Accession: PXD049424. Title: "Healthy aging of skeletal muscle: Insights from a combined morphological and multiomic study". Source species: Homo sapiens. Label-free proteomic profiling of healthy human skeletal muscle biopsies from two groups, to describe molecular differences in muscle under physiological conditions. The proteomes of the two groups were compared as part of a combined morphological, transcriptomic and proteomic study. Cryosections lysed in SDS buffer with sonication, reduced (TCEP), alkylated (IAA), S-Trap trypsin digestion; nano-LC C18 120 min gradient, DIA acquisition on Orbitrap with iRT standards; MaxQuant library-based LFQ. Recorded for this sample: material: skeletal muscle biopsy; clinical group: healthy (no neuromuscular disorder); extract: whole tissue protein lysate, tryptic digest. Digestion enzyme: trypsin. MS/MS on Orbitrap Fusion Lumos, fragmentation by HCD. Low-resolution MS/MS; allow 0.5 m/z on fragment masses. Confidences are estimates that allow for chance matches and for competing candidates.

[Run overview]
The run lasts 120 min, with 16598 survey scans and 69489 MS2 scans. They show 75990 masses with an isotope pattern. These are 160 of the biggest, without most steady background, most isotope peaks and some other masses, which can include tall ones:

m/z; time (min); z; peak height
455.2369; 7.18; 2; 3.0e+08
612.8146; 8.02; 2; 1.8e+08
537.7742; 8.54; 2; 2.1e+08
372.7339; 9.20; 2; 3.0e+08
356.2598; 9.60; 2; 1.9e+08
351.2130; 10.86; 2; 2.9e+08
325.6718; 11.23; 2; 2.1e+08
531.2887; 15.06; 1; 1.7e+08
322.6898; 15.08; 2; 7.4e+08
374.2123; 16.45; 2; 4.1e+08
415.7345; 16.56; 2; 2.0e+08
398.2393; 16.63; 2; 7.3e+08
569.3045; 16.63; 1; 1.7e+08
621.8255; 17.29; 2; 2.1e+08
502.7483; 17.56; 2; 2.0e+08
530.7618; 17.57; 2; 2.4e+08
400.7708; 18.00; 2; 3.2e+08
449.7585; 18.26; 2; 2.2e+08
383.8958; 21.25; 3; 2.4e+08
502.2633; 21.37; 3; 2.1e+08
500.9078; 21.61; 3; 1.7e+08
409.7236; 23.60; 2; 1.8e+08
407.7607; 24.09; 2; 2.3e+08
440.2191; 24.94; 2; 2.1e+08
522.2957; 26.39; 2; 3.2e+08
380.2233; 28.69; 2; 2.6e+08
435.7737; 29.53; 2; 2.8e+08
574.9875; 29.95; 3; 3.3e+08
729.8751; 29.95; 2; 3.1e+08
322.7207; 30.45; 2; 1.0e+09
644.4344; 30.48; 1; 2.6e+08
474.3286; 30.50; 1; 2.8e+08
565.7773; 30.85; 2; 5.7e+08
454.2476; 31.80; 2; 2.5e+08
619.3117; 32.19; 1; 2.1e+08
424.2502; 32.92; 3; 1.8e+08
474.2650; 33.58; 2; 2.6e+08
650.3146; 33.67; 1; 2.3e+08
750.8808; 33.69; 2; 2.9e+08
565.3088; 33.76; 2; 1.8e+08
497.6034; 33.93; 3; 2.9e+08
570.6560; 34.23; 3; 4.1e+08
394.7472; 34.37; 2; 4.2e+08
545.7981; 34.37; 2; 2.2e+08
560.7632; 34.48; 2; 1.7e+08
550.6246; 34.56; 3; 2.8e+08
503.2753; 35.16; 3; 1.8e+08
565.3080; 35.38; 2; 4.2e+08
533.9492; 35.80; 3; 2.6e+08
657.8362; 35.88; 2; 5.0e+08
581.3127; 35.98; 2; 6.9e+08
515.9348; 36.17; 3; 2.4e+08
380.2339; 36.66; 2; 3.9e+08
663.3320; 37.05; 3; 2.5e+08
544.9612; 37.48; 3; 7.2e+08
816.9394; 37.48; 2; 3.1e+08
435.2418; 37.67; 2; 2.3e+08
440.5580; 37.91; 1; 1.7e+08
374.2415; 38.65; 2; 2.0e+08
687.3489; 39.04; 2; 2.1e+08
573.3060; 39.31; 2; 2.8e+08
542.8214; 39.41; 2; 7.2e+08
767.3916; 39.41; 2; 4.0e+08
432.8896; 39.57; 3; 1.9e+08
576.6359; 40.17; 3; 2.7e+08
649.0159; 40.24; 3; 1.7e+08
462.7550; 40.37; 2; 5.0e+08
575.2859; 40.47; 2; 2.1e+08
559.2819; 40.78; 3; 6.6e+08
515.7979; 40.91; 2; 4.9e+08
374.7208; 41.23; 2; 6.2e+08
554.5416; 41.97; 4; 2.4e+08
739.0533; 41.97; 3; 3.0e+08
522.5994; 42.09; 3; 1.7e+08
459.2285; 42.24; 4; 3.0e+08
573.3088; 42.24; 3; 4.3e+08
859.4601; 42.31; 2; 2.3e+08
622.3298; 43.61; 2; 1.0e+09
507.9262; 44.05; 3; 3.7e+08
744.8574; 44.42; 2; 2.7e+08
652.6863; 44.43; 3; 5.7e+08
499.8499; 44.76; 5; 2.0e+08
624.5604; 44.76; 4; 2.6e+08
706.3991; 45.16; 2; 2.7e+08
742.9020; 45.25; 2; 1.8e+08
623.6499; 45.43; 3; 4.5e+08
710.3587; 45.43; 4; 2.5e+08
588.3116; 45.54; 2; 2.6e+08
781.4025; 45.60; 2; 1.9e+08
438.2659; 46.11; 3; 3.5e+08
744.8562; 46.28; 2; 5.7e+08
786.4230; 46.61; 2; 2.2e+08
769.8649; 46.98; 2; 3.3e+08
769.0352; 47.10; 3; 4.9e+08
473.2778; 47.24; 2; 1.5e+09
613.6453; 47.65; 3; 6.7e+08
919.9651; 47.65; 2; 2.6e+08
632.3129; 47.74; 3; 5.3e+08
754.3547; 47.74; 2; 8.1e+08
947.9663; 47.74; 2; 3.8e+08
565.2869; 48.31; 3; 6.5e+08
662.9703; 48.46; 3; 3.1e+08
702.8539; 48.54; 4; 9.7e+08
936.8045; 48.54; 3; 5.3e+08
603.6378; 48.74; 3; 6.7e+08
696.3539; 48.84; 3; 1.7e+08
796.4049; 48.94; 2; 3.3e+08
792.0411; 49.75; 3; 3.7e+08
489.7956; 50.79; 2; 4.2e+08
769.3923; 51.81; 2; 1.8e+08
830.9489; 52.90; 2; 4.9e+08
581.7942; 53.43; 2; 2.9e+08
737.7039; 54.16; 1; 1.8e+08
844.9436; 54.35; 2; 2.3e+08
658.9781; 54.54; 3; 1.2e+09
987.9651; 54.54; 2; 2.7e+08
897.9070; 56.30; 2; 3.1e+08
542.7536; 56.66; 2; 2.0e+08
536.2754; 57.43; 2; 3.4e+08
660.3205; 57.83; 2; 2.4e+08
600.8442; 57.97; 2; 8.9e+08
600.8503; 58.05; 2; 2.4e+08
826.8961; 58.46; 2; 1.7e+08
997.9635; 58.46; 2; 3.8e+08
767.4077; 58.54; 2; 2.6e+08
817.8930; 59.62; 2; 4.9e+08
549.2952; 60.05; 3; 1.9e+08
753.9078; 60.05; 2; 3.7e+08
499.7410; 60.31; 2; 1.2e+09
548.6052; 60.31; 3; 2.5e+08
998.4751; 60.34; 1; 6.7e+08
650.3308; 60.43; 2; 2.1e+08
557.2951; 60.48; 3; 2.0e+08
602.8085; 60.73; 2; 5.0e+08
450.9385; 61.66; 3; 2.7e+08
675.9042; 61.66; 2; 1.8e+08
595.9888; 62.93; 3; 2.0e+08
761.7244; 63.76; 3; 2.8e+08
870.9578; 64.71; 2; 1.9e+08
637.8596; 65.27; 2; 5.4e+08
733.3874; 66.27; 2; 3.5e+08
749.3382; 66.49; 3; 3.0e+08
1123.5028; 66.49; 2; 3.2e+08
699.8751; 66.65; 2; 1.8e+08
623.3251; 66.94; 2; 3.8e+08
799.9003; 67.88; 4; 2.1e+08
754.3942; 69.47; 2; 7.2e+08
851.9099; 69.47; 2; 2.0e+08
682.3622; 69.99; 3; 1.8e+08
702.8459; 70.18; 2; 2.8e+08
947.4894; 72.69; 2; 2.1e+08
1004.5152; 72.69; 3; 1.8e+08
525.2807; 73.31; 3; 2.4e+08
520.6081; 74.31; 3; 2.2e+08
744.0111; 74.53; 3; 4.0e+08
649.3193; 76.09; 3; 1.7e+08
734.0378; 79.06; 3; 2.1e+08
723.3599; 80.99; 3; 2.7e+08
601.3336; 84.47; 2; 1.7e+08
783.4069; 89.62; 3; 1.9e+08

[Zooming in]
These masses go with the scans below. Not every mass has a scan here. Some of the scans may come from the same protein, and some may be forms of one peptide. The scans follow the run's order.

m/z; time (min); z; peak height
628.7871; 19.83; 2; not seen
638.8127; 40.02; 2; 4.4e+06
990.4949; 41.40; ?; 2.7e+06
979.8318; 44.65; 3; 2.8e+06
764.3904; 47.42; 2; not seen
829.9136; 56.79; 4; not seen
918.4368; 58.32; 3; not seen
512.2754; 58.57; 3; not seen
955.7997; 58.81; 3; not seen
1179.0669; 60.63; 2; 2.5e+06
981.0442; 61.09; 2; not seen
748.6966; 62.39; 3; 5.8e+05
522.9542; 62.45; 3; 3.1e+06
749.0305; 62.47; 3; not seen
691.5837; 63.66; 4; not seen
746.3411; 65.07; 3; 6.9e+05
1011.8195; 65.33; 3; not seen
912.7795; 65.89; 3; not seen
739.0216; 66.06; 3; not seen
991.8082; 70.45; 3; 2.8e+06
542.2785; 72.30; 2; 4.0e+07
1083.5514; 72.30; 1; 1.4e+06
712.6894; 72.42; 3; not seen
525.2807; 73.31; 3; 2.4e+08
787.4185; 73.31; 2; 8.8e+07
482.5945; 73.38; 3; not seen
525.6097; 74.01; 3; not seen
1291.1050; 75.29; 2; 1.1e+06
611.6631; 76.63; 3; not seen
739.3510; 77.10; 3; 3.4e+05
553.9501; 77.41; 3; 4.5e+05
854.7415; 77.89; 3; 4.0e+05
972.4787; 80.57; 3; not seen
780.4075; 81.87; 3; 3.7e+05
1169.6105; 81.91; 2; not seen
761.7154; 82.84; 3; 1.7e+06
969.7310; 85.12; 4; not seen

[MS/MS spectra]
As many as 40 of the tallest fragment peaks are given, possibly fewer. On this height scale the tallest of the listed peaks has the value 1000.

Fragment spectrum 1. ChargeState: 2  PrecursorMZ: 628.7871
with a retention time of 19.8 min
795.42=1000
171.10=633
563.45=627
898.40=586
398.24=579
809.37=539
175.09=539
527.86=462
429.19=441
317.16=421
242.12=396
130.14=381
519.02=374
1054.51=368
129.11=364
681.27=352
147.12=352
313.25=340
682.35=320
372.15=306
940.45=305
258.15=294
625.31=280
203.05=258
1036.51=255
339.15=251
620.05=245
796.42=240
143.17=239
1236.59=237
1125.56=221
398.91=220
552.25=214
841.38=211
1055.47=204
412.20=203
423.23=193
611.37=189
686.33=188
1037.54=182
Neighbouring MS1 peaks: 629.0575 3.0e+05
Rank 1: MANMKEEFEK
How sure: 0.99
Alternative assignments: n/a
Protein: Myosin-1 (MYH1, P12882) (or a close relative)
Ion assignments: [(147.12, "y1"), (423.23, "y3"), (552.25, "y4"), (681.27, "y5"), (809.37, "y6"), (940.45, "y7"), (1054.51, "y8"), (527.86, "y8 2+"), (1125.56, "y9"), (563.45, "y9 2+"), (203.05, "b2"), (317.16, "b3"), (129.11, "y1-H2O"), (258.15, "y2-H2O"), (1036.51, "y8-H2O"), (175.09, "a2"), (620.05, "precursor-H2O 2+"), (1037.54, "y8-H2O isotope"), (1055.47, "y8 isotope")]

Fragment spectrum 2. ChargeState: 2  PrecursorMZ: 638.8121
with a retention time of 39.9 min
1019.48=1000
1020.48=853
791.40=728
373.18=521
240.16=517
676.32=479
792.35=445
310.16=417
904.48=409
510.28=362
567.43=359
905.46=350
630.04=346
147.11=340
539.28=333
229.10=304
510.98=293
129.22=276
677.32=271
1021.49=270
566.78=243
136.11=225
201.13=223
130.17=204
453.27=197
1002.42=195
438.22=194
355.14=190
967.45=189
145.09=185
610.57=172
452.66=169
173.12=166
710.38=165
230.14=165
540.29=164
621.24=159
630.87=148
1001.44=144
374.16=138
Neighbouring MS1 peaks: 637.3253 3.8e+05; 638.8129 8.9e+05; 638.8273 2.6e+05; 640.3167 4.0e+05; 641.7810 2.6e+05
Rank 1: GSIDIDHTQYK
How sure: 0.99
Alternative assignments: n/a
Protein: Myosin-1 (MYH1, P12882)
Ion assignments: [(147.11, "y1"), (310.16, "y2"), (438.22, "y3"), (539.28, "y4"), (676.32, "y5"), (791.40, "y6"), (904.48, "y7"), (452.66, "y7 2+"), (1019.48, "y8"), (510.28, "y8 2+"), (566.78, "y9 2+"), (610.57, "y10 2+"), (145.09, "b2"), (373.18, "b4"), (967.45, "b9"), (1001.44, "y8-H2O"), (1002.42, "y8-NH3"), (240.16, "b3-H2O"), (355.14, "b4-H2O"), (710.38, "a7"), (630.04, "precursor-H2O 2+"), (136.11, "imm Y"), (374.16, "b4 isotope"), (677.32, "y5 isotope"), (792.35, "y6 isotope")]

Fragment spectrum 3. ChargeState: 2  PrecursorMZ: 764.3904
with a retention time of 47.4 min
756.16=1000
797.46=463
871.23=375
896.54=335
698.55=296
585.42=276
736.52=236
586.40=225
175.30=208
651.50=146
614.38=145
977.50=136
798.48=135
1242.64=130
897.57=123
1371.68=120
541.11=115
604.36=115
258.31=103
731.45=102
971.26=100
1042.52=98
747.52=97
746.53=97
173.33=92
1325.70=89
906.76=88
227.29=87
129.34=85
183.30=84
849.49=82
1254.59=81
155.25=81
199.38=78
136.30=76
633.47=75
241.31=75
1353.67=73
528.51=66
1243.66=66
Rank 1: RESIFCIQYNVR
How sure: 0.99
Alternative assignments: n/a
Protein: Myosin-1 (MYH1, P12882)
Ion assignments: [(175.30, "y1"), (1042.52, "y8"), (1242.64, "y10"), (1371.68, "y11"), (633.47, "b5"), (849.49, "b7"), (977.50, "b8"), (1254.59, "b10"), (258.31, "a2"), (1325.70, "a11"), (1243.66, "y10 isotope")]

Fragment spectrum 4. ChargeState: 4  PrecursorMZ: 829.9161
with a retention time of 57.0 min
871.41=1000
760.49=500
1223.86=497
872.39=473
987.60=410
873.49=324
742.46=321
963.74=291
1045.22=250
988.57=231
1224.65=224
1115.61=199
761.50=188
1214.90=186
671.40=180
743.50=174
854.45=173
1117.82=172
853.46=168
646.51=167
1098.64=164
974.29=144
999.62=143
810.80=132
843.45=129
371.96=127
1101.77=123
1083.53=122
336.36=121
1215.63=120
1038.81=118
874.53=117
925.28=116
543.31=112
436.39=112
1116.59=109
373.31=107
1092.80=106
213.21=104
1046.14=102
Rank 1: QREEQAEPDGTEVADKAAYLQNLNSADLLK
How sure: 0.99
Alternative assignments: n/a
Protein: Myosin-1 (MYH1, P12882)
Ion assignments: [(373.31, "y3"), (646.51, "y6"), (760.49, "y7"), (987.60, "y9"), (1115.61, "y10"), (974.29, "y18 2+"), (1038.81, "y19 2+"), (1117.82, "y21 2+"), (1223.86, "y23 2+"), (543.31, "b4"), (671.40, "b5"), (336.36, "b5 2+"), (742.46, "b6"), (371.96, "b6 2+"), (871.41, "b7"), (436.39, "b7 2+"), (1083.53, "b9"), (963.74, "b18 2+"), (1045.22, "b19 2+"), (1101.77, "b20 2+"), (1098.64, "y10-NH3"), (1214.90, "y23-H2O 2+"), (854.45, "b7-NH3"), (1092.80, "b20-H2O 2+"), (843.45, "a7"), (853.46, "b7-H2O or b23 3+"), (743.50, "b6 isotope"), (761.50, "y7 isotope"), (872.39, "b7 isotope"), (988.57, "y9 isotope"), (1116.59, "y10 isotope")]

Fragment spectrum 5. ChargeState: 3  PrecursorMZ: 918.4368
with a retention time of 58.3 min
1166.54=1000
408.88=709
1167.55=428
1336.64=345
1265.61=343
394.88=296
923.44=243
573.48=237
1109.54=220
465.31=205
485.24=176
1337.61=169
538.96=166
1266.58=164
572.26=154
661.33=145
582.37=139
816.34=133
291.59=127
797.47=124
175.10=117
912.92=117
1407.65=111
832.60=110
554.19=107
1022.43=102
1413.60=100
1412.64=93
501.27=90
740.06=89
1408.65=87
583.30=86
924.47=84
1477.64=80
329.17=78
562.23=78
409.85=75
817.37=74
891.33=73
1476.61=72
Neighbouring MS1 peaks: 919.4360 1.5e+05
Rank 1: RQEAPPHIFSISDN[Deamidated]AYQFM[Oxidation]LTDR
How sure: 0.75
Alternative assignments: RQEAPPHIFSISDNAYQ[Deamidated]FM[Oxidation]LTDR [0.10]
Protein: Myosin-1 (MYH1, P12882) (or a close relative)
Ion assignments, taking the likeliest candidate: [(175.10, "y1"), (1477.64, "y12"), (912.92, "y15 2+"), (485.24, "b4"), (291.59, "b5 2+"), (816.34, "b7"), (408.88, "b7 2+"), (465.31, "b8 2+"), (538.96, "b9 2+"), (740.06, "b13 2+"), (797.47, "b14 2+"), (661.33, "b6-H2O"), (582.37, "b5 or b10 2+"), (817.37, "b7 isotope")]

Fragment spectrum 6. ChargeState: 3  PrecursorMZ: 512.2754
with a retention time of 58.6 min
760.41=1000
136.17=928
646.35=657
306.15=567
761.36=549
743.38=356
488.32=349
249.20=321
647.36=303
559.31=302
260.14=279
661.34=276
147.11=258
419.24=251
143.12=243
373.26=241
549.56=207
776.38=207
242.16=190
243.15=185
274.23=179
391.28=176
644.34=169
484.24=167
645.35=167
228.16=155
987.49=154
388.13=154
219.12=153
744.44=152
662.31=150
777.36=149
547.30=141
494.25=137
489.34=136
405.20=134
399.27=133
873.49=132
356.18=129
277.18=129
Rank 1: AAYLQ[Deamidated]NLNSADLLK
How sure: 0.45
Alternative assignments: AAYLQN[Deamidated]LNSADLLK [0.30]; AAYLQNLN[Deamidated]SADLLK [0.15]
Protein: Myosin-1 (MYH1, P12882)
Ion assignments, taking the likeliest candidate: [(147.11, "y1"), (260.14, "y2"), (373.26, "y3"), (488.32, "y4"), (559.31, "y5"), (646.35, "y6"), (760.41, "y7"), (873.49, "y8"), (987.49, "y9"), (494.25, "y9 2+"), (143.12, "b2"), (306.15, "b3"), (419.24, "b4"), (388.13, "b7 2+"), (242.16, "y2-H2O"), (356.18, "y3-NH3"), (644.34, "b6-H2O"), (136.17, "imm Y"), (489.34, "y4 isotope"), (647.36, "y6 isotope"), (761.36, "y7 isotope")]

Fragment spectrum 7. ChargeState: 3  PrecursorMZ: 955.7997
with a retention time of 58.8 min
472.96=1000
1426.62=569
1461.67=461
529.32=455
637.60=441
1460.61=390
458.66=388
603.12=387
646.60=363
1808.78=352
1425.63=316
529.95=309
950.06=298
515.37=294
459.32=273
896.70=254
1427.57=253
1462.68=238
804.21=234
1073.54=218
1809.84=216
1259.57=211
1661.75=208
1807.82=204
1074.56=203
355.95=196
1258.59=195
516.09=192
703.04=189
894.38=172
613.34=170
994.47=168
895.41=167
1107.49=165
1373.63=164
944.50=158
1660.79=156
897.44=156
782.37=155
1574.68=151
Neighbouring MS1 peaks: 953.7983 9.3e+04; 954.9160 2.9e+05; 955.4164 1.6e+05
Rank 1: KRQEAPPHIFSISDNAYQ[Deamidated]FMLTDR
How sure: 0.45
Alternative assignments: KRQEAPPHIFSISDNAYQFMLTDR selected as M+1 [0.25]; KRQEAPPHIFSISDN[Deamidated]AYQFMLTDR [0.15]
Protein: Myosin-1 (MYH1, P12882) (or a close relative)
Ion assignments, taking the likeliest candidate: [(782.37, "y6"), (1259.57, "y10"), (1461.67, "y12"), (1574.68, "y13"), (1661.75, "y14"), (1808.78, "y15"), (613.34, "b5"), (355.95, "b6 2+"), (944.50, "b8"), (472.96, "b8 2+"), (529.32, "b9 2+"), (603.12, "b10 2+"), (646.60, "b11 2+"), (703.04, "b12 2+"), (804.21, "b14 2+"), (896.70, "b16 2+"), (894.38, "y7-NH3"), (1107.49, "b19-H2O 2+ or b19-NH3 2+"), (950.06, "precursor-H2O 3+"), (1462.68, "y12 isotope"), (1809.84, "y15 isotope")]

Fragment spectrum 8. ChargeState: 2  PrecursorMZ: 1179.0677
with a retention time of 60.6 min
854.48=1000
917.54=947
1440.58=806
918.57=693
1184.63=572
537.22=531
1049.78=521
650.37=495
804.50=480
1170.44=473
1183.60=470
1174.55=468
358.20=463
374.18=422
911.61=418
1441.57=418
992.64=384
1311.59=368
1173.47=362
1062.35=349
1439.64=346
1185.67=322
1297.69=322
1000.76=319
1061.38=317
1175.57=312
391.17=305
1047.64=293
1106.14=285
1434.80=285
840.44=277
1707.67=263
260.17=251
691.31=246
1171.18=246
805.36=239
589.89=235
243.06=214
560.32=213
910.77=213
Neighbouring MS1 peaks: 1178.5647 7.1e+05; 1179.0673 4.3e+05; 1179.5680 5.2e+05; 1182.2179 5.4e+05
Rank 1: no peptide assigned

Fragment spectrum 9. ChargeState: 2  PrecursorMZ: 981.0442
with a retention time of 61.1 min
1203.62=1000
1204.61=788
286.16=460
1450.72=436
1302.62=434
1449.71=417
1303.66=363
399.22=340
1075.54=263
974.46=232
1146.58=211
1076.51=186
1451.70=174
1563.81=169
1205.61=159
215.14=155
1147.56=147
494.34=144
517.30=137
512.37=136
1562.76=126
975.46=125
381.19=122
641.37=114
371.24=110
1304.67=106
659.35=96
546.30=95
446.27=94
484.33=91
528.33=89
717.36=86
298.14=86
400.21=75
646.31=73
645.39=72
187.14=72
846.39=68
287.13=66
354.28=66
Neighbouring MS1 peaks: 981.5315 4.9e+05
Rank 1: TLALLFVGATGAEAEAGGGKK
How sure: 0.90
Alternative assignments: n/a
Protein: Myosin-1 (MYH1, P12882)
Ion assignments: [(446.27, "y5"), (517.30, "y6"), (646.31, "y7"), (717.36, "y8"), (846.39, "y9"), (974.46, "y11"), (1075.54, "y12"), (1146.58, "y13"), (1203.62, "y14"), (1302.62, "y15"), (1449.71, "y16"), (1562.76, "y17"), (215.14, "b2"), (286.16, "b3"), (399.22, "b4"), (512.37, "b5"), (659.35, "b6"), (381.19, "b4-H2O"), (494.34, "b5-H2O"), (641.37, "b6-H2O"), (187.14, "a2"), (484.33, "a5"), (371.24, "a4 or y4-H2O"), (400.21, "b4 isotope"), (975.46, "y11 isotope"), (1076.51, "y12 isotope"), (1147.56, "y13 isotope"), (1204.61, "y14 isotope"), (1303.66, "y15 isotope"), (1450.72, "y16 isotope")]

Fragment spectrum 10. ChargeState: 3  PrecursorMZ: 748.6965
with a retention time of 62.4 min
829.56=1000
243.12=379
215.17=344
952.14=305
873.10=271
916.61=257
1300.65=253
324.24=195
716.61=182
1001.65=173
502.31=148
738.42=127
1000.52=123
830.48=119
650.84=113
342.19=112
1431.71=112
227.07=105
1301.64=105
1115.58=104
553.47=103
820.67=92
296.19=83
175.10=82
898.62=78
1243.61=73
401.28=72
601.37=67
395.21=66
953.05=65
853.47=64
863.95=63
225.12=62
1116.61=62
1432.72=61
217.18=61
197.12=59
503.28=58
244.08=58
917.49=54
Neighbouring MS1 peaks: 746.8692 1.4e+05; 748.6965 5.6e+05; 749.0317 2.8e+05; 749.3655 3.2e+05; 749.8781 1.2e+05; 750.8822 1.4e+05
Rank 1: ELVASSPEMGQDFDHVTLLR
How sure: 0.90
Alternative assignments: n/a
Protein: Spectrin beta chain, erythrocytic (SPTB, P11277)
Ion assignments: [(175.10, "y1"), (401.28, "y3"), (502.31, "y4"), (601.37, "y5"), (738.42, "y6"), (853.47, "y7"), (1000.52, "y8"), (1115.58, "y9"), (1243.61, "y10"), (1300.65, "y11"), (650.84, "y11 2+"), (1431.71, "y12"), (716.61, "y12 2+"), (829.56, "y14 2+"), (553.47, "y14 3+"), (873.10, "y15 2+"), (916.61, "y16 2+"), (952.14, "y17 2+"), (1001.65, "y18 2+"), (243.12, "b2"), (342.19, "b3"), (820.67, "y14-H2O 2+"), (863.95, "y15-H2O 2+"), (225.12, "b2-H2O"), (324.24, "b3-H2O"), (395.21, "b4-H2O"), (215.17, "a2"), (503.28, "y4 isotope"), (1116.61, "y9 isotope"), (1301.64, "y11 isotope"), (1432.72, "y12 isotope")]

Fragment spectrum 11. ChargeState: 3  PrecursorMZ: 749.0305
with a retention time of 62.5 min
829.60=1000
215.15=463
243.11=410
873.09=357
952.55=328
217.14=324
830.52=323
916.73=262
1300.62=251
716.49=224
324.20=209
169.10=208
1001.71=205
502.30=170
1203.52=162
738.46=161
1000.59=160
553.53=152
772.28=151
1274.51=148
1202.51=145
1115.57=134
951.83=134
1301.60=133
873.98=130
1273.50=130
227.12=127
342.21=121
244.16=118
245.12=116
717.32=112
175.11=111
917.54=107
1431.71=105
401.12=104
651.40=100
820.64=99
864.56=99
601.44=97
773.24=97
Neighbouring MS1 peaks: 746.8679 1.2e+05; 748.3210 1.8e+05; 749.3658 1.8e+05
Relative to scan 10, the neutral mass is about 1.00 Da heavier. The peaks in common include that scan's y4, y5, y6, y8, y9, y14 2+, y16 2+ and y17 2+.
Rank 1: ELVASSPEMGQ[Deamidated]DFDHVTLLR
How sure: 0.60
Alternative assignments: ELVASSPEMGQDFDHVTLLR selected as M+1 [0.20]
Protein: Spectrin beta chain, erythrocytic (SPTB, P11277), if the peptide is right
Ion assignments, taking the likeliest candidate: [(175.11, "y1"), (502.30, "y4"), (601.44, "y5"), (738.46, "y6"), (1000.59, "y8"), (1115.57, "y9"), (651.40, "y11 2+"), (829.60, "y14 2+"), (916.73, "y16 2+"), (952.55, "y17 2+"), (243.11, "b2"), (342.21, "b3"), (864.56, "y15-H2O 2+"), (324.20, "b3-H2O"), (215.15, "a2")]

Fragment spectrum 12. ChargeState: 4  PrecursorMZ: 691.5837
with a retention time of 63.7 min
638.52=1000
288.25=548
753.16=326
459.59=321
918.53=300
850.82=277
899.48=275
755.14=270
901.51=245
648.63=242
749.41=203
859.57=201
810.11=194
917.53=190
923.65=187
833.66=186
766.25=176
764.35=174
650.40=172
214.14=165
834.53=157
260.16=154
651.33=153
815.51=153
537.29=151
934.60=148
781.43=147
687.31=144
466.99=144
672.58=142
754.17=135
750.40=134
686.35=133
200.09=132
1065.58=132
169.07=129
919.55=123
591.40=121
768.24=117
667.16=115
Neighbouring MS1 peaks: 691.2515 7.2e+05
Rank 1: YDKIEDMAMMTHLHEPAVLYN[Deamidated]LK
How sure: 0.30
Alternative assignments: YDKIEDMAMMTHLHEPAVLYNLK selected as M+1 [0.05]
Protein: Myosin-1 (MYH1, P12882) (or a close relative), if the peptide is right
Ion assignments, taking the likeliest candidate: [(260.16, "y2"), (918.53, "y8"), (459.59, "y8 2+"), (768.24, "y13 2+"), (899.48, "y15 2+"), (764.35, "b6"), (923.65, "b15 2+"), (901.51, "y8-NH3"), (781.43, "b13-H2O 2+"), (687.31, "precursor-H2O 4+"), (919.55, "y8 isotope")]

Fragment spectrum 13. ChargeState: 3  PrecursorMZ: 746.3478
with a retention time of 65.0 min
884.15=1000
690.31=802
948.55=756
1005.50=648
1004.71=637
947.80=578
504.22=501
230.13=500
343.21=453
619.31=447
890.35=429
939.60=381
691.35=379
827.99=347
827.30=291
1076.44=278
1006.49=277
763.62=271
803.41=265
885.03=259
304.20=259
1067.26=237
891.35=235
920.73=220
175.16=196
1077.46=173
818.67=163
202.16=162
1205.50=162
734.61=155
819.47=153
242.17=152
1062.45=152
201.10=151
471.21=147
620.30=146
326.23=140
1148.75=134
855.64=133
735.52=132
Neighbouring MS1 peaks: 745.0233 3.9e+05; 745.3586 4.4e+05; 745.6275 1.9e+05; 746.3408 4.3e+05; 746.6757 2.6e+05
Rank 1: NDLQLQVQAEADSLADAEER plus a sodium ion in place of a proton (+21.982 Da), site not determined
How sure: 0.90
Alternative assignments: n/a
Protein: Myosin-1 (MYH1, P12882)
Ion assignments: [(175.16, "y1"), (304.20, "y2"), (504.22, "y4"), (619.31, "y5"), (690.31, "y6"), (803.41, "y7"), (890.35, "y8"), (1005.50, "y9"), (1076.44, "y10"), (763.62, "y14 2+"), (827.30, "y15 2+"), (884.15, "y16 2+"), (947.80, "y17 2+"), (1004.71, "y18 2+"), (1062.45, "y19 2+"), (230.13, "b2"), (343.21, "b3"), (471.21, "b4"), (939.60, "b8"), (326.23, "b3-NH3"), (202.16, "a2"), (620.30, "y5 isotope"), (691.35, "y6 isotope"), (891.35, "y8 isotope"), (1006.49, "y9 isotope"), (1077.46, "y10 isotope")]

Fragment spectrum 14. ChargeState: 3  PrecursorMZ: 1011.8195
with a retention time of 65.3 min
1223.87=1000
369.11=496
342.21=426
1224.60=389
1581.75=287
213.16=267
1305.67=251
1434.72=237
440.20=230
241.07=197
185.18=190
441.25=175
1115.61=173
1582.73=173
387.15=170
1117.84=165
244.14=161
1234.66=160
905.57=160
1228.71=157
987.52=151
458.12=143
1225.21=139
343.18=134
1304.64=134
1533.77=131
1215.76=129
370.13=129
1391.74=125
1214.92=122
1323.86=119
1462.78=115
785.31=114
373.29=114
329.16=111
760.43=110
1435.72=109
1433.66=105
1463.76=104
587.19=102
Rank 1: EEQAEPDGTEVADKAAYLQNLNSADLLK selected as M+1
How sure: 0.70
Alternative assignments: n/a
Protein: Myosin-1 (MYH1, P12882), if the peptide is right
Ion assignments: [(373.29, "y3"), (760.43, "y7"), (987.52, "y9"), (1115.61, "y10"), (1228.71, "y11"), (1391.74, "y12"), (1462.78, "y13"), (1533.77, "y14"), (1117.84, "y21 2+"), (1223.87, "y23 2+"), (1323.86, "y25 2+"), (387.15, "b3"), (458.12, "b4"), (587.19, "b5"), (241.07, "b2-H2O"), (369.11, "b3-H2O"), (440.20, "b4-H2O"), (1434.72, "b27-H2O 2+"), (1463.76, "y13 isotope")]

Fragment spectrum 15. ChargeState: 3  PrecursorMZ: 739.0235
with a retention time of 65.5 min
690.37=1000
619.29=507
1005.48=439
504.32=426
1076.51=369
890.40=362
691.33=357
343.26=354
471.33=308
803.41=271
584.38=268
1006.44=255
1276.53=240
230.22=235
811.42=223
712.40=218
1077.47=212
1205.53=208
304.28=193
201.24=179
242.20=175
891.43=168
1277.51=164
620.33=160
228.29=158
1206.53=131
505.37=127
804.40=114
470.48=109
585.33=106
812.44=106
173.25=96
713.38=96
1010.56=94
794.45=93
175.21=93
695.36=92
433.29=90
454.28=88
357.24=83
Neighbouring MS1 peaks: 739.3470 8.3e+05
Relative to scan 13, this peptide measures about 21.97 Da lighter. Shared peaks include scan 13's y2, y4, y5, y6, y7, y8, y9 and y10.
Rank 1: NDLQLQVQAEADSLADAEER
How sure: 0.99
Alternative assignments: n/a
Protein: Myosin-1 (MYH1, P12882)
Ion assignments: [(175.21, "y1"), (304.28, "y2"), (433.29, "y3"), (504.32, "y4"), (619.29, "y5"), (690.37, "y6"), (803.41, "y7"), (890.40, "y8"), (1005.48, "y9"), (1076.51, "y10"), (1205.53, "y11"), (1276.53, "y12"), (230.22, "b2"), (343.26, "b3"), (471.33, "b4"), (584.38, "b5"), (712.40, "b6"), (811.42, "b7"), (470.48, "b8 2+"), (1010.56, "b9"), (454.28, "b4-NH3"), (695.36, "b6-NH3"), (794.45, "b7-NH3"), (505.37, "y4 isotope"), (585.33, "b5 isotope"), (620.33, "y5 isotope"), (691.33, "y6 isotope"), (713.38, "b6 isotope"), (804.40, "y7 isotope"), (812.44, "b7 isotope"), (891.43, "y8 isotope"), (1006.44, "y9 isotope"), (1077.47, "y10 isotope"), (1206.53, "y11 isotope"), (1277.51, "y12 isotope")]

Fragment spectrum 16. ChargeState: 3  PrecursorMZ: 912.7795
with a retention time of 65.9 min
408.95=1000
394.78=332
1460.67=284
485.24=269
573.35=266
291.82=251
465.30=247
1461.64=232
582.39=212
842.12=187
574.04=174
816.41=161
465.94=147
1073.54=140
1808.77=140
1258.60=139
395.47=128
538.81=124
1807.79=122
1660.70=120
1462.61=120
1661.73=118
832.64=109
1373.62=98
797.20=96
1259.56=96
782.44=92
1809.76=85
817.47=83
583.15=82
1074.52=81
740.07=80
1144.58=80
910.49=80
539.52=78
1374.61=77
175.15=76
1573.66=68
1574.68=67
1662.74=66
Rank 1: RQEAPPHIFSISDNAYQFMLTDR
How sure: 0.99
Alternative assignments: n/a
Protein: Myosin-1 (MYH1, P12882) (or a close relative)
Ion assignments: [(175.15, "y1"), (782.44, "y6"), (910.49, "y7"), (1073.54, "y8"), (1144.58, "y9"), (1258.60, "y10"), (1373.62, "y11"), (1460.67, "y12"), (1573.66, "y13"), (1660.70, "y14"), (1807.79, "y15"), (485.24, "b4"), (291.82, "b5 2+"), (816.41, "b7"), (408.95, "b7 2+"), (465.30, "b8 2+"), (538.81, "b9 2+"), (740.07, "b13 2+"), (797.20, "b14 2+"), (832.64, "b15 2+"), (582.39, "b5 or b10 2+"), (817.47, "b7 isotope"), (1074.52, "y8 isotope"), (1259.56, "y10 isotope"), (1374.61, "y11 isotope"), (1461.64, "y12 isotope"), (1574.68, "y13 isotope"), (1661.73, "y14 isotope"), (1808.77, "y15 isotope")]

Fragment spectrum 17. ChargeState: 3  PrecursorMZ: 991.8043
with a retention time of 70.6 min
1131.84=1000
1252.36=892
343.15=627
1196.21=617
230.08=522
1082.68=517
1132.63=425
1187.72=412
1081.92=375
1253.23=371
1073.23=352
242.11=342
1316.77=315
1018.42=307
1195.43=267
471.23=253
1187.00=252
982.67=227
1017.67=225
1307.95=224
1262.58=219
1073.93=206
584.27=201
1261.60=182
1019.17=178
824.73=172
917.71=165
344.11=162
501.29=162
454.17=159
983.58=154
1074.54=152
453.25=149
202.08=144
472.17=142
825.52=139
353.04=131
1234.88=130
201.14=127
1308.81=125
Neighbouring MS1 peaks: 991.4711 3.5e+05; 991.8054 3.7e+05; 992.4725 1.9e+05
Rank 1: NDLQLQVQ[Deamidated]AEADSLADAEERC[Carbamidomethyl]DQLIK
How sure: 0.25
Alternative assignments: NDLQLQVQAEADSLADAEERC[Carbamidomethyl]DQ[Deamidated]LIK [0.05]
Protein: Myosin-1 (MYH1, P12882), if the peptide is right
Ion assignments, taking the likeliest candidate: [(501.29, "y4"), (1261.60, "y10"), (824.73, "y14 2+"), (917.71, "y16 2+"), (1017.67, "y18 2+"), (1081.92, "y19 2+"), (1131.84, "y20 2+"), (1195.43, "y21 2+"), (1252.36, "y22 2+"), (230.08, "b2"), (343.15, "b3"), (471.23, "b4"), (584.27, "b5"), (242.11, "y2-H2O"), (453.25, "b4-H2O"), (454.17, "b4-NH3"), (202.08, "a2"), (1187.00, "y21-NH3 2+ or y21-H2O 2+")]

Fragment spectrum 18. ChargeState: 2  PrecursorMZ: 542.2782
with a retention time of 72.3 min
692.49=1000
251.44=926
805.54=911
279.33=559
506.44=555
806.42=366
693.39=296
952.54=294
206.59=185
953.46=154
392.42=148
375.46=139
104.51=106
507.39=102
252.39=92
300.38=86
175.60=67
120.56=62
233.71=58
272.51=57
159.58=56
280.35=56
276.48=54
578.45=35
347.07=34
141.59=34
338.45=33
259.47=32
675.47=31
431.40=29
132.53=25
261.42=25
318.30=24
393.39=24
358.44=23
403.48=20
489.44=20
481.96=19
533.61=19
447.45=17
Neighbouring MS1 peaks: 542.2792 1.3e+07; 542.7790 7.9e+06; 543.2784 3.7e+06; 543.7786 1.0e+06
Rank 1: MFLWMVTR
How sure: 0.99
Alternative assignments: n/a
Protein: Myosin-1 (MYH1, P12882) (or a close relative)
Ion assignments: [(276.48, "y2"), (375.46, "y3"), (506.44, "y4"), (692.49, "y5"), (347.07, "y5 2+"), (805.54, "y6"), (403.48, "y6 2+"), (952.54, "y7"), (279.33, "b2"), (392.42, "b3"), (578.45, "b4"), (358.44, "y3-NH3"), (489.44, "y4-NH3"), (675.47, "y5-NH3"), (261.42, "b2-H2O"), (251.44, "a2"), (393.39, "b3 isotope"), (507.39, "y4 isotope"), (693.39, "y5 isotope"), (806.42, "y6 isotope"), (953.46, "y7 isotope")]

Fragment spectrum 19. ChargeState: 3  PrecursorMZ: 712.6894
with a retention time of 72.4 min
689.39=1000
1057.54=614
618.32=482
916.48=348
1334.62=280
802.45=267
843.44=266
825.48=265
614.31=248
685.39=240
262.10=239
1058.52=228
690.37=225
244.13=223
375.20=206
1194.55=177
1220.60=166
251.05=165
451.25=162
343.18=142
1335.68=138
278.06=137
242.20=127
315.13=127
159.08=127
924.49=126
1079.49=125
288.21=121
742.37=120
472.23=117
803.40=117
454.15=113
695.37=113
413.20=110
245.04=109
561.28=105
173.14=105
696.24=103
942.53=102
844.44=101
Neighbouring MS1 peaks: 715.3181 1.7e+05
Rank 1: SLIHYAGTVDYNIAGWLDK
How sure: 0.90
Alternative assignments: n/a
Protein: Myosin-1 (MYH1, P12882)
Ion assignments: [(262.10, "y2"), (375.20, "y3"), (561.28, "y4"), (618.32, "y5"), (689.39, "y6"), (802.45, "y7"), (916.48, "y8"), (1079.49, "y9"), (1194.55, "y10"), (451.25, "b4"), (614.31, "b5"), (685.39, "b6"), (343.18, "b6 2+"), (742.37, "b7"), (942.53, "b9"), (472.23, "b9 2+"), (1057.54, "b10"), (1220.60, "b11"), (1334.62, "b12"), (244.13, "y2-H2O"), (825.48, "b8-H2O"), (924.49, "b9-H2O"), (173.14, "a2"), (843.44, "b8 or y15 2+"), (159.08, "imm W"), (690.37, "y6 isotope"), (803.40, "y7 isotope"), (1058.52, "b10 isotope"), (1335.68, "b12 isotope")]

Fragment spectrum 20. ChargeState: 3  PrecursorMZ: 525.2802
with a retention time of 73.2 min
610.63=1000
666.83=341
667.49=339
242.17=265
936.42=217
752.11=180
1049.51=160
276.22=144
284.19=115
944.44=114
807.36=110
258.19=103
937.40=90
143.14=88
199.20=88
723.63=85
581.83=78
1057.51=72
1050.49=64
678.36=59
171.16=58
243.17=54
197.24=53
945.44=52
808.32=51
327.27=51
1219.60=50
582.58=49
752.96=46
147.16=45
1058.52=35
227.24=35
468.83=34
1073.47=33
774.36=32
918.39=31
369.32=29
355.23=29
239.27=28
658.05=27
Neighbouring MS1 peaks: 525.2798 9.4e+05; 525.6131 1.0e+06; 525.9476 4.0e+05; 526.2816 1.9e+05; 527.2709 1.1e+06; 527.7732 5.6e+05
Rank 1: AGLLGLLEEMRDEK
How sure: 0.99
Alternative assignments: n/a
Protein: Myosin-1 (MYH1, P12882) (or a close relative)
Ion assignments: [(147.16, "y1"), (276.22, "y2"), (678.36, "y5"), (807.36, "y6"), (936.42, "y7"), (468.83, "y7 2+"), (1049.51, "y8"), (581.83, "y9 2+"), (1219.60, "y10"), (610.63, "y10 2+"), (666.83, "y11 2+"), (723.63, "y12 2+"), (752.11, "y13 2+"), (242.17, "b3"), (355.23, "b4"), (258.19, "y2-H2O"), (918.39, "y7-H2O"), (658.05, "y11-H2O 2+"), (327.27, "a4"), (808.32, "y6 isotope"), (937.40, "y7 isotope"), (1050.49, "y8 isotope")]

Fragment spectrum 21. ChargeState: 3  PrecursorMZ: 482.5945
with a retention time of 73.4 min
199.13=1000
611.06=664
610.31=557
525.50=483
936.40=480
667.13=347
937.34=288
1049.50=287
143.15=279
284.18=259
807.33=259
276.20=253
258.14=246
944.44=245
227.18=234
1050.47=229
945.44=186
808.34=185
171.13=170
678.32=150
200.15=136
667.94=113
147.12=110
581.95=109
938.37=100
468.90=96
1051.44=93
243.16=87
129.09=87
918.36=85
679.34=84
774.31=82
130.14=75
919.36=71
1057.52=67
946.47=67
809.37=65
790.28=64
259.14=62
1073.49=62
Compared with scan 20, this peptide measures about 128.06 Da lighter. Shared peaks include that scan's y5, y6, y7, y7 2+, y8, y9 2+, y10 2+ and y11 2+. Moved by the same mass: that scan's b4 to 227.18 (b2 here).
Rank 1: LLGLLEEMRDEK
How sure: 0.99
Alternative assignments: n/a
Protein: Myosin-1 (MYH1, P12882) (or a close relative)
Ion assignments: [(147.12, "y1"), (276.20, "y2"), (678.32, "y5"), (807.33, "y6"), (936.40, "y7"), (468.90, "y7 2+"), (1049.50, "y8"), (525.50, "y8 2+"), (581.95, "y9 2+"), (610.31, "y10 2+"), (667.13, "y11 2+"), (227.18, "b2"), (284.18, "b3"), (129.09, "y1-H2O"), (258.14, "y2-H2O"), (790.28, "y6-NH3"), (918.36, "y7-H2O"), (199.13, "a2"), (679.34, "y5 isotope"), (937.34, "y7 isotope"), (1050.47, "y8 isotope")]

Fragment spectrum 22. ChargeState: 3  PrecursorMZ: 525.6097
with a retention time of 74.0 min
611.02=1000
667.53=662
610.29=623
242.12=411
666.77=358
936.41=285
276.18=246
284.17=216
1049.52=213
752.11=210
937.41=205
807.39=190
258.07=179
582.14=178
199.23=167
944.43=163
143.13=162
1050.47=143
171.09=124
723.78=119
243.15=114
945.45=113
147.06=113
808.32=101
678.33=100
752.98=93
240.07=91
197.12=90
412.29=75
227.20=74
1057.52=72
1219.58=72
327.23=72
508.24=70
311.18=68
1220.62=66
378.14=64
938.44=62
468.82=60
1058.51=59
Rank 1: AGLLGLLEEMRDEK selected as M+1
How sure: 0.80
Alternative assignments: n/a
Protein: Myosin-1 (MYH1, P12882) (or a close relative), if the peptide is right
Ion assignments: [(147.06, "y1"), (276.18, "y2"), (678.33, "y5"), (807.39, "y6"), (936.41, "y7"), (468.82, "y7 2+"), (1049.52, "y8"), (582.14, "y9 2+"), (1219.58, "y10"), (610.29, "y10 2+"), (666.77, "y11 2+"), (723.78, "y12 2+"), (752.11, "y13 2+"), (242.12, "b3"), (412.29, "b5"), (258.07, "y2-H2O"), (327.23, "a4"), (808.32, "y6 isotope"), (937.41, "y7 isotope"), (1050.47, "y8 isotope"), (1220.62, "y10 isotope")]

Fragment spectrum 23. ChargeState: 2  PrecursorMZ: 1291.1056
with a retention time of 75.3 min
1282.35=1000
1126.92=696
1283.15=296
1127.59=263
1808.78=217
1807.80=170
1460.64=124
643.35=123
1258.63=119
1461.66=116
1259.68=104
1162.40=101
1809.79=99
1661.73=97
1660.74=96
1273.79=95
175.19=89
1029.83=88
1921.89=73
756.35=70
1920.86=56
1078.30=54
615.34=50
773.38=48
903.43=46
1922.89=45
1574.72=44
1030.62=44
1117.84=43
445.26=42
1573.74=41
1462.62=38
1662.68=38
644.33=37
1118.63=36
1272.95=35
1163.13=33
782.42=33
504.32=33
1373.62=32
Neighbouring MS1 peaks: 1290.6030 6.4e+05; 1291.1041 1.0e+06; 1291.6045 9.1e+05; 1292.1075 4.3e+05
Rank 1: QEAPPHIFSISDNAYQ[Deamidated]FMLTDR
How sure: 0.25
Alternative assignments: QEAPPHIFSISDN[Deamidated]AYQFMLTDR [0.20]; Q[Deamidated]EAPPHIFSISDNAYQFMLTDR [0.10]; QEAPPHIFSISDNAYQFMLTDR selected as M+1 [0.05]
Protein: Myosin-1 (MYH1, P12882) (or a close relative), if the peptide is right
Ion assignments, taking the likeliest candidate: [(175.19, "y1"), (504.32, "y4"), (782.42, "y6"), (1461.66, "y12"), (1574.72, "y13"), (1661.73, "y14"), (1808.78, "y15"), (1921.89, "y16"), (1029.83, "y17 2+"), (1126.92, "y19 2+"), (1162.40, "y20 2+"), (773.38, "b7"), (643.35, "b6-NH3"), (756.35, "b7-NH3"), (903.43, "b8-NH3"), (1282.35, "precursor-H2O 2+"), (644.33, "b6-NH3 isotope"), (1462.62, "y12 isotope"), (1662.68, "y14 isotope"), (1809.79, "y15 isotope"), (1922.89, "y16 isotope")]

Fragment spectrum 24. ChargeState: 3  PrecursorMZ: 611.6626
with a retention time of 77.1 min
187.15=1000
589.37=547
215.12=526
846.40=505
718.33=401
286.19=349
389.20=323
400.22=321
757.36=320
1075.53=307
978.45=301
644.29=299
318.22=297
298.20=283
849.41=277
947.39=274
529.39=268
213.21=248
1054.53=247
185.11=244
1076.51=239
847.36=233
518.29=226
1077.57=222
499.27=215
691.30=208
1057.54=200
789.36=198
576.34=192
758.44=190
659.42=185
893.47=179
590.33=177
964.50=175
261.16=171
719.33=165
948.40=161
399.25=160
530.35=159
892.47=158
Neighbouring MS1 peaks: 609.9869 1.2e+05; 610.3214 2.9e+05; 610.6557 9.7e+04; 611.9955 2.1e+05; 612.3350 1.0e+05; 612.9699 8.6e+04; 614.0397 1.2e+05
Against scan 9, this peptide measures about 128.11 Da lighter. Shared peaks include that scan's b2, b3, b4 and b6. Shifted by that mass: that scan's y5 to 318.22 (y4 here), y6 to 389.20 (y5 here), y7 to 518.29 (y6 here), y8 to 589.37 (y7 here), y9 to 718.33 (y8 here).
Rank 1: TLALLFVGATGAEAEAGGGK
How sure: 0.99
Alternative assignments: n/a
Protein: Myosin-1 (MYH1, P12882)
Ion assignments: [(261.16, "y3"), (318.22, "y4"), (389.20, "y5"), (518.29, "y6"), (589.37, "y7"), (718.33, "y8"), (789.36, "y9"), (846.40, "y10"), (947.39, "y11"), (1075.53, "y13"), (215.12, "b2"), (286.19, "b3"), (399.25, "b4"), (659.42, "b6"), (1057.54, "y13-H2O"), (529.39, "y13-H2O 2+"), (187.15, "a2"), (590.33, "y7 isotope"), (719.33, "y8 isotope"), (847.36, "y10 isotope"), (948.40, "y11 isotope"), (1076.51, "y13 isotope")]

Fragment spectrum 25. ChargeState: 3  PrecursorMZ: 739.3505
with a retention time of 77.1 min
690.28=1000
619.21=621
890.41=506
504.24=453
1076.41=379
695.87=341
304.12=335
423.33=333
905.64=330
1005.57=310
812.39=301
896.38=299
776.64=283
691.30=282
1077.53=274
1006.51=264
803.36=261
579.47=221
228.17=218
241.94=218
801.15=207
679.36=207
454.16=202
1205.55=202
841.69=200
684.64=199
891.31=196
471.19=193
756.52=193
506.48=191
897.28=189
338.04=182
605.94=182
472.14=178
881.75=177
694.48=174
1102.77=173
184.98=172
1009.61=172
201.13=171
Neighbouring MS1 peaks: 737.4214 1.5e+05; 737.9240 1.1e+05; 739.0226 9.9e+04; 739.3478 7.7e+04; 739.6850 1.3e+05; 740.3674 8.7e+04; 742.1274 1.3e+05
Rank 1: NDLQLQ[Deamidated]VQAEADSLADAEER
How sure: 0.35
Alternative assignments: NDLQ[Deamidated]LQVQAEADSLADAEER [0.25]; N[Deamidated]DLQLQVQAEADSLADAEER [0.15]; NDLQLQVQAEADSLADAEER selected as M+1 [0.05]
Protein: Myosin-1 (MYH1, P12882)
Ion assignments, taking the likeliest candidate: [(304.12, "y2"), (504.24, "y4"), (619.21, "y5"), (690.28, "y6"), (803.36, "y7"), (890.41, "y8"), (1005.57, "y9"), (1076.41, "y10"), (1205.55, "y11"), (471.19, "b4"), (812.39, "b7"), (506.48, "b9 2+"), (454.16, "b4-NH3"), (691.30, "y6 isotope"), (891.31, "y8 isotope"), (1077.53, "y10 isotope")]

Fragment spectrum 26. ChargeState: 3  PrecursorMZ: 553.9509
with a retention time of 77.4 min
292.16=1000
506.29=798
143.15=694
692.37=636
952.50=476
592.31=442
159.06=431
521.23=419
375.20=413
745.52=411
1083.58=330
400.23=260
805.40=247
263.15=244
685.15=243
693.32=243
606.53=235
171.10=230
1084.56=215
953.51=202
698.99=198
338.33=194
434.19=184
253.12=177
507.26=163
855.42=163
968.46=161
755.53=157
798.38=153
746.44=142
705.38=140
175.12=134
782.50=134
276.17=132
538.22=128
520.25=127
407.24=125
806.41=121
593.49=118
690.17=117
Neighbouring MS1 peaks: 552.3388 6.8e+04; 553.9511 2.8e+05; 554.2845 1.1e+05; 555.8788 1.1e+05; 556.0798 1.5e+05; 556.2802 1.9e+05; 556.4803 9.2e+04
Compared with scan 18, this peptide measures about 576.29 Da heavier. The peaks in common include that scan's y2, y3, y4, y5, y6 and y7. Moved by the same mass: scan 18's b2 to 855.42 (b7 here), b3 to 968.46 (b8 here).
Rank 1: AVYDKMFLWMVTR
How sure: 0.99
Alternative assignments: n/a
Protein: Myosin-1 (MYH1, P12882)
Ion assignments: [(175.12, "y1"), (276.17, "y2"), (375.20, "y3"), (506.29, "y4"), (692.37, "y5"), (805.40, "y6"), (952.50, "y7"), (1083.58, "y8"), (606.53, "y9 2+"), (745.52, "y11 2+"), (171.10, "b2"), (855.42, "b7"), (968.46, "b8"), (143.15, "a2"), (159.06, "imm W"), (507.26, "y4 isotope"), (693.32, "y5 isotope"), (806.41, "y6 isotope"), (953.51, "y7 isotope"), (1084.56, "y8 isotope")]

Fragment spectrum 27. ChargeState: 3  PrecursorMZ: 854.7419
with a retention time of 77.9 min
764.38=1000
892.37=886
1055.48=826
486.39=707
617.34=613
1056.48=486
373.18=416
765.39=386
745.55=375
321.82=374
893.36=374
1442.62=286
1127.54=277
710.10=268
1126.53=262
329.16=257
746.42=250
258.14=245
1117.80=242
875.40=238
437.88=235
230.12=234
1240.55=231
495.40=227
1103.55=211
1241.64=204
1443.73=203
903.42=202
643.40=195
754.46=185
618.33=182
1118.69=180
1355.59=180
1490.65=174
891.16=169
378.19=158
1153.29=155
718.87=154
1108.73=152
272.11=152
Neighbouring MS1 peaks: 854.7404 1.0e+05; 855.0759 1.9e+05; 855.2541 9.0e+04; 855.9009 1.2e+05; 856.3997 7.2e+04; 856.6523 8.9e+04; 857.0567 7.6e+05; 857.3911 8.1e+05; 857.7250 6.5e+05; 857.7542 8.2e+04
Rank 1: QEAPPHIFSISDNAYQFMLTD[Dehydrated]R
How sure: 0.80
Alternative assignments: QEAPPHIFSISDNAYQFMLT[Dehydrated]DR [0.10]
Protein: Myosin-1 (MYH1, P12882) (or a close relative)
Ion assignments, taking the likeliest candidate: [(272.11, "y2"), (373.18, "y3"), (486.39, "y4"), (617.34, "y5"), (764.38, "y6"), (892.37, "y7"), (1055.48, "y8"), (1126.53, "y9"), (1240.55, "y10"), (1355.59, "y11"), (1442.62, "y12"), (1117.80, "y19 2+"), (1153.29, "y20 2+"), (258.14, "b2"), (329.16, "b3"), (718.87, "b13 2+"), (754.46, "b14 2+"), (875.40, "y7-NH3"), (1108.73, "y19-H2O 2+"), (903.42, "b8-NH3"), (1103.55, "b10-NH3"), (710.10, "b13-H2O 2+"), (1490.65, "b14-NH3"), (891.16, "b16-H2O 2+"), (230.12, "a2"), (745.55, "y19 3+ or b14-H2O 2+"), (618.33, "y5 isotope"), (765.39, "y6 isotope"), (893.36, "y7 isotope"), (1056.48, "y8 isotope"), (1241.64, "y10 isotope"), (1443.73, "y12 isotope")]

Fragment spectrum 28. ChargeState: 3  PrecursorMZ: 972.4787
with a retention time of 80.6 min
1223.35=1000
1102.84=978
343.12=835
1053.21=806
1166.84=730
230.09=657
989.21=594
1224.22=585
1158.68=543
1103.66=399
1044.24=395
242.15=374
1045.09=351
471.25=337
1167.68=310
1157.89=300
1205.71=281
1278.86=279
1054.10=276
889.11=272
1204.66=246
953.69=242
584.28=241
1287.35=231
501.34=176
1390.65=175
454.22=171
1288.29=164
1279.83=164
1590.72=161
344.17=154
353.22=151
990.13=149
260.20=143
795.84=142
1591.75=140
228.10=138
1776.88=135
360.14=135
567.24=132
Relative to scan 15, this peptide measures about 700.37 Da heavier. Recurring here: scan 15's b2, b3, b4 and b5. Moved by the same mass: that scan's y4 to 1204.66 (y10 here), y6 to 1390.65 (y12 here), y8 to 1590.72 (y14 here), y10 to 1776.88 (y16 here).
Rank 1: NDLQLQVQAEADSLADAEERCDQLIK
How sure: 0.99
Alternative assignments: n/a
Protein: Myosin-1 (MYH1, P12882)
Ion assignments: [(260.20, "y2"), (501.34, "y4"), (360.14, "y6 2+"), (1204.66, "y10"), (1390.65, "y12"), (1590.72, "y14"), (795.84, "y14 2+"), (1776.88, "y16"), (889.11, "y16 2+"), (953.69, "y17 2+"), (989.21, "y18 2+"), (1053.21, "y19 2+"), (1102.84, "y20 2+"), (1166.84, "y21 2+"), (1223.35, "y22 2+"), (1287.35, "y23 2+"), (230.09, "b2"), (343.12, "b3"), (471.25, "b4"), (584.28, "b5"), (242.15, "y2-H2O"), (1044.24, "y19-H2O 2+"), (454.22, "b4-NH3"), (567.24, "b5-NH3 or y9 2+"), (1591.75, "y14 isotope")]

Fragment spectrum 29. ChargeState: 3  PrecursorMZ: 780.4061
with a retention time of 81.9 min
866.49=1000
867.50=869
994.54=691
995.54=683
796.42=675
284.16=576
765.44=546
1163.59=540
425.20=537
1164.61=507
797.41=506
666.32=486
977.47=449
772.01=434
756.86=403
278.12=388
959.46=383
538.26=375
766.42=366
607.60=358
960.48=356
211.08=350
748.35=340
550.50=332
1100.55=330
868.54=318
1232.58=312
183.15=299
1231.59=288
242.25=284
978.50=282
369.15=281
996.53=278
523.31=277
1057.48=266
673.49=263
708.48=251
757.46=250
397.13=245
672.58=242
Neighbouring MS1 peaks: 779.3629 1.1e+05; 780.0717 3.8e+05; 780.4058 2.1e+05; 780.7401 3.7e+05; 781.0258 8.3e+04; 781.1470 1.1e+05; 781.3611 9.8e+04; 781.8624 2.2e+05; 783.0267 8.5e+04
Rank 1: LPLAQSADYGTNLQTVQLFMK selected as M+1
How sure: 0.65
Alternative assignments: LPLAQSADYGTNLQ[Deamidated]TVQLFMK [0.05]; LPLAQSADYGTN[Deamidated]LQTVQLFMK [0.05]
Protein: Spectrin beta chain, erythrocytic (SPTB, P11277), if the peptide is right
Ion assignments, taking the likeliest candidate: [(278.12, "y2"), (425.20, "y3"), (538.26, "y4"), (666.32, "y5"), (765.44, "y6"), (866.49, "y7"), (994.54, "y8"), (772.01, "y13 2+"), (211.08, "b2"), (523.31, "b5"), (796.42, "b8"), (959.46, "b9"), (1231.59, "b12"), (672.58, "b13 2+"), (550.50, "b11-H2O 2+"), (183.15, "a2")]

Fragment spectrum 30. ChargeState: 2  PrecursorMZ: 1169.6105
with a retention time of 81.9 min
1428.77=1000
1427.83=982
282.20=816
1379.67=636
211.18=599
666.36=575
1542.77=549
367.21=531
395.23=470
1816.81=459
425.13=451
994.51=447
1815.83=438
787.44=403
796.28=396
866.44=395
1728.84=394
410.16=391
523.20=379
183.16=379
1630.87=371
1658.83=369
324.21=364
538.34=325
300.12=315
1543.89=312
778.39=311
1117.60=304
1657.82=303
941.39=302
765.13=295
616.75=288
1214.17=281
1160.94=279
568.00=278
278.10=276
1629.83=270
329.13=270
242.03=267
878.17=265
Rank 1: LPLAQSADYGTNLQTVQLFMK
How sure: 0.99
Alternative assignments: n/a
Protein: Spectrin beta chain, erythrocytic (SPTB, P11277)
Ion assignments: [(278.10, "y2"), (425.13, "y3"), (538.34, "y4"), (666.36, "y5"), (866.44, "y7"), (994.51, "y8"), (1379.67, "y12"), (1542.77, "y13"), (1657.82, "y14"), (1728.84, "y15"), (1815.83, "y16"), (211.18, "b2"), (324.21, "b3"), (395.23, "b4"), (523.20, "b5"), (796.28, "b8"), (1117.60, "b11"), (778.39, "b8-H2O"), (941.39, "b9-H2O"), (183.16, "a2"), (367.21, "a4"), (1543.89, "y13 isotope"), (1658.83, "y14 isotope"), (1816.81, "y16 isotope")]

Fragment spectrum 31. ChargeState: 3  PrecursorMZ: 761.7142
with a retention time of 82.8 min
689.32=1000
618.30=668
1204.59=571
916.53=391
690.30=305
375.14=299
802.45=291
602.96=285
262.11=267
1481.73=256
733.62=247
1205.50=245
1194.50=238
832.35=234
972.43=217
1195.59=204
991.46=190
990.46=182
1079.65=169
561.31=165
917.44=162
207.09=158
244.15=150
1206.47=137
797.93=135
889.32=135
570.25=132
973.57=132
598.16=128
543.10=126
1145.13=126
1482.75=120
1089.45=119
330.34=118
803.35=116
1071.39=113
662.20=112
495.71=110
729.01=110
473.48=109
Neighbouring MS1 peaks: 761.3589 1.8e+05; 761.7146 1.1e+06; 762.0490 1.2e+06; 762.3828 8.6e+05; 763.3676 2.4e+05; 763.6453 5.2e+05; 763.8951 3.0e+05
Relative to scan 19, the neutral mass is about 147.07 Da heavier. Recurring here: that scan's y3, y4, y5, y6, y7, y8, y9 and y10. Shifted by that mass: that scan's b6 to 832.35 (b7 here), b7 to 889.32 (b8 here), b9 to 1089.45 (b10 here), b10 to 1204.59 (b11 here), b12 to 1481.73 (b13 here).
Rank 1: FSLIHYAGTVDYNIAGWLDK
How sure: 0.90
Alternative assignments: n/a
Protein: Myosin-1 (MYH1, P12882)
Ion assignments: [(262.11, "y2"), (375.14, "y3"), (561.31, "y4"), (618.30, "y5"), (689.32, "y6"), (802.45, "y7"), (916.53, "y8"), (1079.65, "y9"), (1194.50, "y10"), (832.35, "b7"), (889.32, "b8"), (990.46, "b9"), (495.71, "b9 2+"), (1089.45, "b10"), (1204.59, "b11"), (602.96, "b11 2+"), (1481.73, "b13"), (797.93, "b14 2+"), (244.15, "y2-H2O"), (972.43, "b9-H2O"), (207.09, "a2"), (598.16, "y10 2+ or b5"), (690.30, "y6 isotope"), (803.35, "y7 isotope"), (917.44, "y8 isotope"), (973.57, "b9-H2O isotope"), (1195.59, "y10 isotope"), (1205.50, "b11 isotope"), (1482.75, "b13 isotope")]

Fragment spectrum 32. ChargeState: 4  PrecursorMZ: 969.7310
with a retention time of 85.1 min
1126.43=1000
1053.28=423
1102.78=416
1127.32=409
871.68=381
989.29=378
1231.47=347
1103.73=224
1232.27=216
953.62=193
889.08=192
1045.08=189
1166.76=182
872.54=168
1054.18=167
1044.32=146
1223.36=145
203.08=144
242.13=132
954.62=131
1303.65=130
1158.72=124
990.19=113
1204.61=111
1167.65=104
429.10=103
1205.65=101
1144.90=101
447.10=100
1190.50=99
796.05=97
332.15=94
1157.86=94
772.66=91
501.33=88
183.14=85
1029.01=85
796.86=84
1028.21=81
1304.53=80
Compared with scan 28, the neutral mass is about 960.48 Da heavier. The peaks in common include that scan's y14 2+, y16 2+, y17 2+, y18 2+, y19 2+, y20 2+, y21 2+ and y22 2+. Shifted by that mass: that scan's b2 to 1190.50 (b10 here), b3 to 1303.65 (b11 here).
Rank 1: MVTLMQEKNDLQLQVQAEADSLADAEERCDQLIK
How sure: 0.90
Alternative assignments: n/a
Protein: Myosin-1 (MYH1, P12882)
Ion assignments: [(501.33, "y4"), (1204.61, "y10"), (796.05, "y14 2+"), (889.08, "y16 2+"), (953.62, "y17 2+"), (989.29, "y18 2+"), (1053.28, "y19 2+"), (1102.78, "y20 2+"), (1166.76, "y21 2+"), (1223.36, "y22 2+"), (1144.90, "y30 3+"), (332.15, "b3"), (1190.50, "b10"), (1303.65, "b11"), (242.13, "y2-H2O"), (203.08, "a2"), (1205.65, "y10 isotope"), (1304.53, "b11 isotope")]

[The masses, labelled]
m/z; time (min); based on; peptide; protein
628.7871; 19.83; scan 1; MANMKEEFEK; MYH1 (or a close relative)
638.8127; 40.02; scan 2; GSIDIDHTQYK; MYH1
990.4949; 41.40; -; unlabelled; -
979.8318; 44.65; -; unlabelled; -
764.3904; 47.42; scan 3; RESIFCIQYNVR; MYH1
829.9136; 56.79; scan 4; QREEQAEPDGTEVADKAAYLQNLNSADLLK; MYH1
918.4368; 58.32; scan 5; RQEAPPHIFSISDN[Deamidated]AYQFM[Oxidation]LTDR (site uncertain); MYH1 (or a close relative)
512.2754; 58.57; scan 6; AAYLQ[Deamidated]NLNSADLLK (site uncertain); MYH1
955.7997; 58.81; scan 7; KRQEAPPHIFSISDNAYQ[Deamidated]FMLTDR (modification uncertain); MYH1 (or a close relative)
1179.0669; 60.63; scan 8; unlabelled; -
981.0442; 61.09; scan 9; TLALLFVGATGAEAEAGGGKK; MYH1
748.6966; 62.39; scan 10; ELVASSPEMGQDFDHVTLLR; SPTB
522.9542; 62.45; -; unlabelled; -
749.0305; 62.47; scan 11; ELVASSPEMGQ[Deamidated]DFDHVTLLR (uncertain); SPTB, if the peptide is right
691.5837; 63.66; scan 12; YDKIEDMAMMTHLHEPAVLYN[Deamidated]LK (only a guess); MYH1 (or a close relative), if the peptide is right
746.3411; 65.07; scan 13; NDLQLQVQAEADSLADAEER, carrying a sodium ion in place of a proton (+21.982 Da) at an undetermined site; MYH1
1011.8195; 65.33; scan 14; EEQAEPDGTEVADKAAYLQNLNSADLLK selected as M+1 (uncertain); MYH1, if the peptide is right
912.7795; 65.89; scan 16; RQEAPPHIFSISDNAYQFMLTDR; MYH1 (or a close relative)
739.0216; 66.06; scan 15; NDLQLQVQAEADSLADAEER; MYH1
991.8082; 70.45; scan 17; NDLQLQVQ[Deamidated]AEADSLADAEERC[Carbamidomethyl]DQLIK (only a guess); MYH1, if the peptide is right
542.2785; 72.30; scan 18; MFLWMVTR; MYH1 (or a close relative)
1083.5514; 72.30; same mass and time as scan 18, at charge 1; MFLWMVTR; MYH1 (or a close relative)
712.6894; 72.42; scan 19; SLIHYAGTVDYNIAGWLDK; MYH1
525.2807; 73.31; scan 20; AGLLGLLEEMRDEK; MYH1 (or a close relative)
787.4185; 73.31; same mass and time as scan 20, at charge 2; AGLLGLLEEMRDEK; MYH1 (or a close relative)
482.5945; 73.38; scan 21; LLGLLEEMRDEK; MYH1 (or a close relative)
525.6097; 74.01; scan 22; AGLLGLLEEMRDEK selected as M+1 (uncertain); MYH1 (or a close relative), if the peptide is right
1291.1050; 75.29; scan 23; QEAPPHIFSISDNAYQ[Deamidated]FMLTDR (only a guess); MYH1 (or a close relative), if the peptide is right
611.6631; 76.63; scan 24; TLALLFVGATGAEAEAGGGK; MYH1
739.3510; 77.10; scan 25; NDLQLQ[Deamidated]VQAEADSLADAEER (modification uncertain); MYH1
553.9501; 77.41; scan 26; AVYDKMFLWMVTR; MYH1
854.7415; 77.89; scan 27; QEAPPHIFSISDNAYQFMLTD[Dehydrated]R (site uncertain); MYH1 (or a close relative)
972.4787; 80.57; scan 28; NDLQLQVQAEADSLADAEERCDQLIK; MYH1
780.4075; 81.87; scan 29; LPLAQSADYGTNLQTVQLFMK selected as M+1 (uncertain); SPTB, if the peptide is right
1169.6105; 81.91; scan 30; LPLAQSADYGTNLQTVQLFMK; SPTB
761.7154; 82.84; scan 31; FSLIHYAGTVDYNIAGWLDK; MYH1
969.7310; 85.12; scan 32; MVTLMQEKNDLQLQVQAEADSLADAEERCDQLIK; MYH1

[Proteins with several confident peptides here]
- Scans 1, 2, 3, 4, 5, 6, 7, 9, 13, 15, 16, 18, 19, 20, 21, 24, 25, 26, 27, 28, 31 and 32: 19 peptides of Myosin-1 (MYH1, P12882). These scans cover residues 147-170, 371-400, 433-445, 580-599, 619-639, 751-761, 771-784, 812-823, 853-862 and 881-914 of its 1939 residues. 7 of the peptides could also come from a close relative. Scans 12, 14, 17, 22 and 23 may belong here too.
- Scans 10 and 30: 2 peptides of Spectrin beta chain, erythrocytic (SPTB, P11277). These scans cover residues 1498-1518 and 1710-1729 of its 2137 residues. Scans 11 and 29 may belong here too.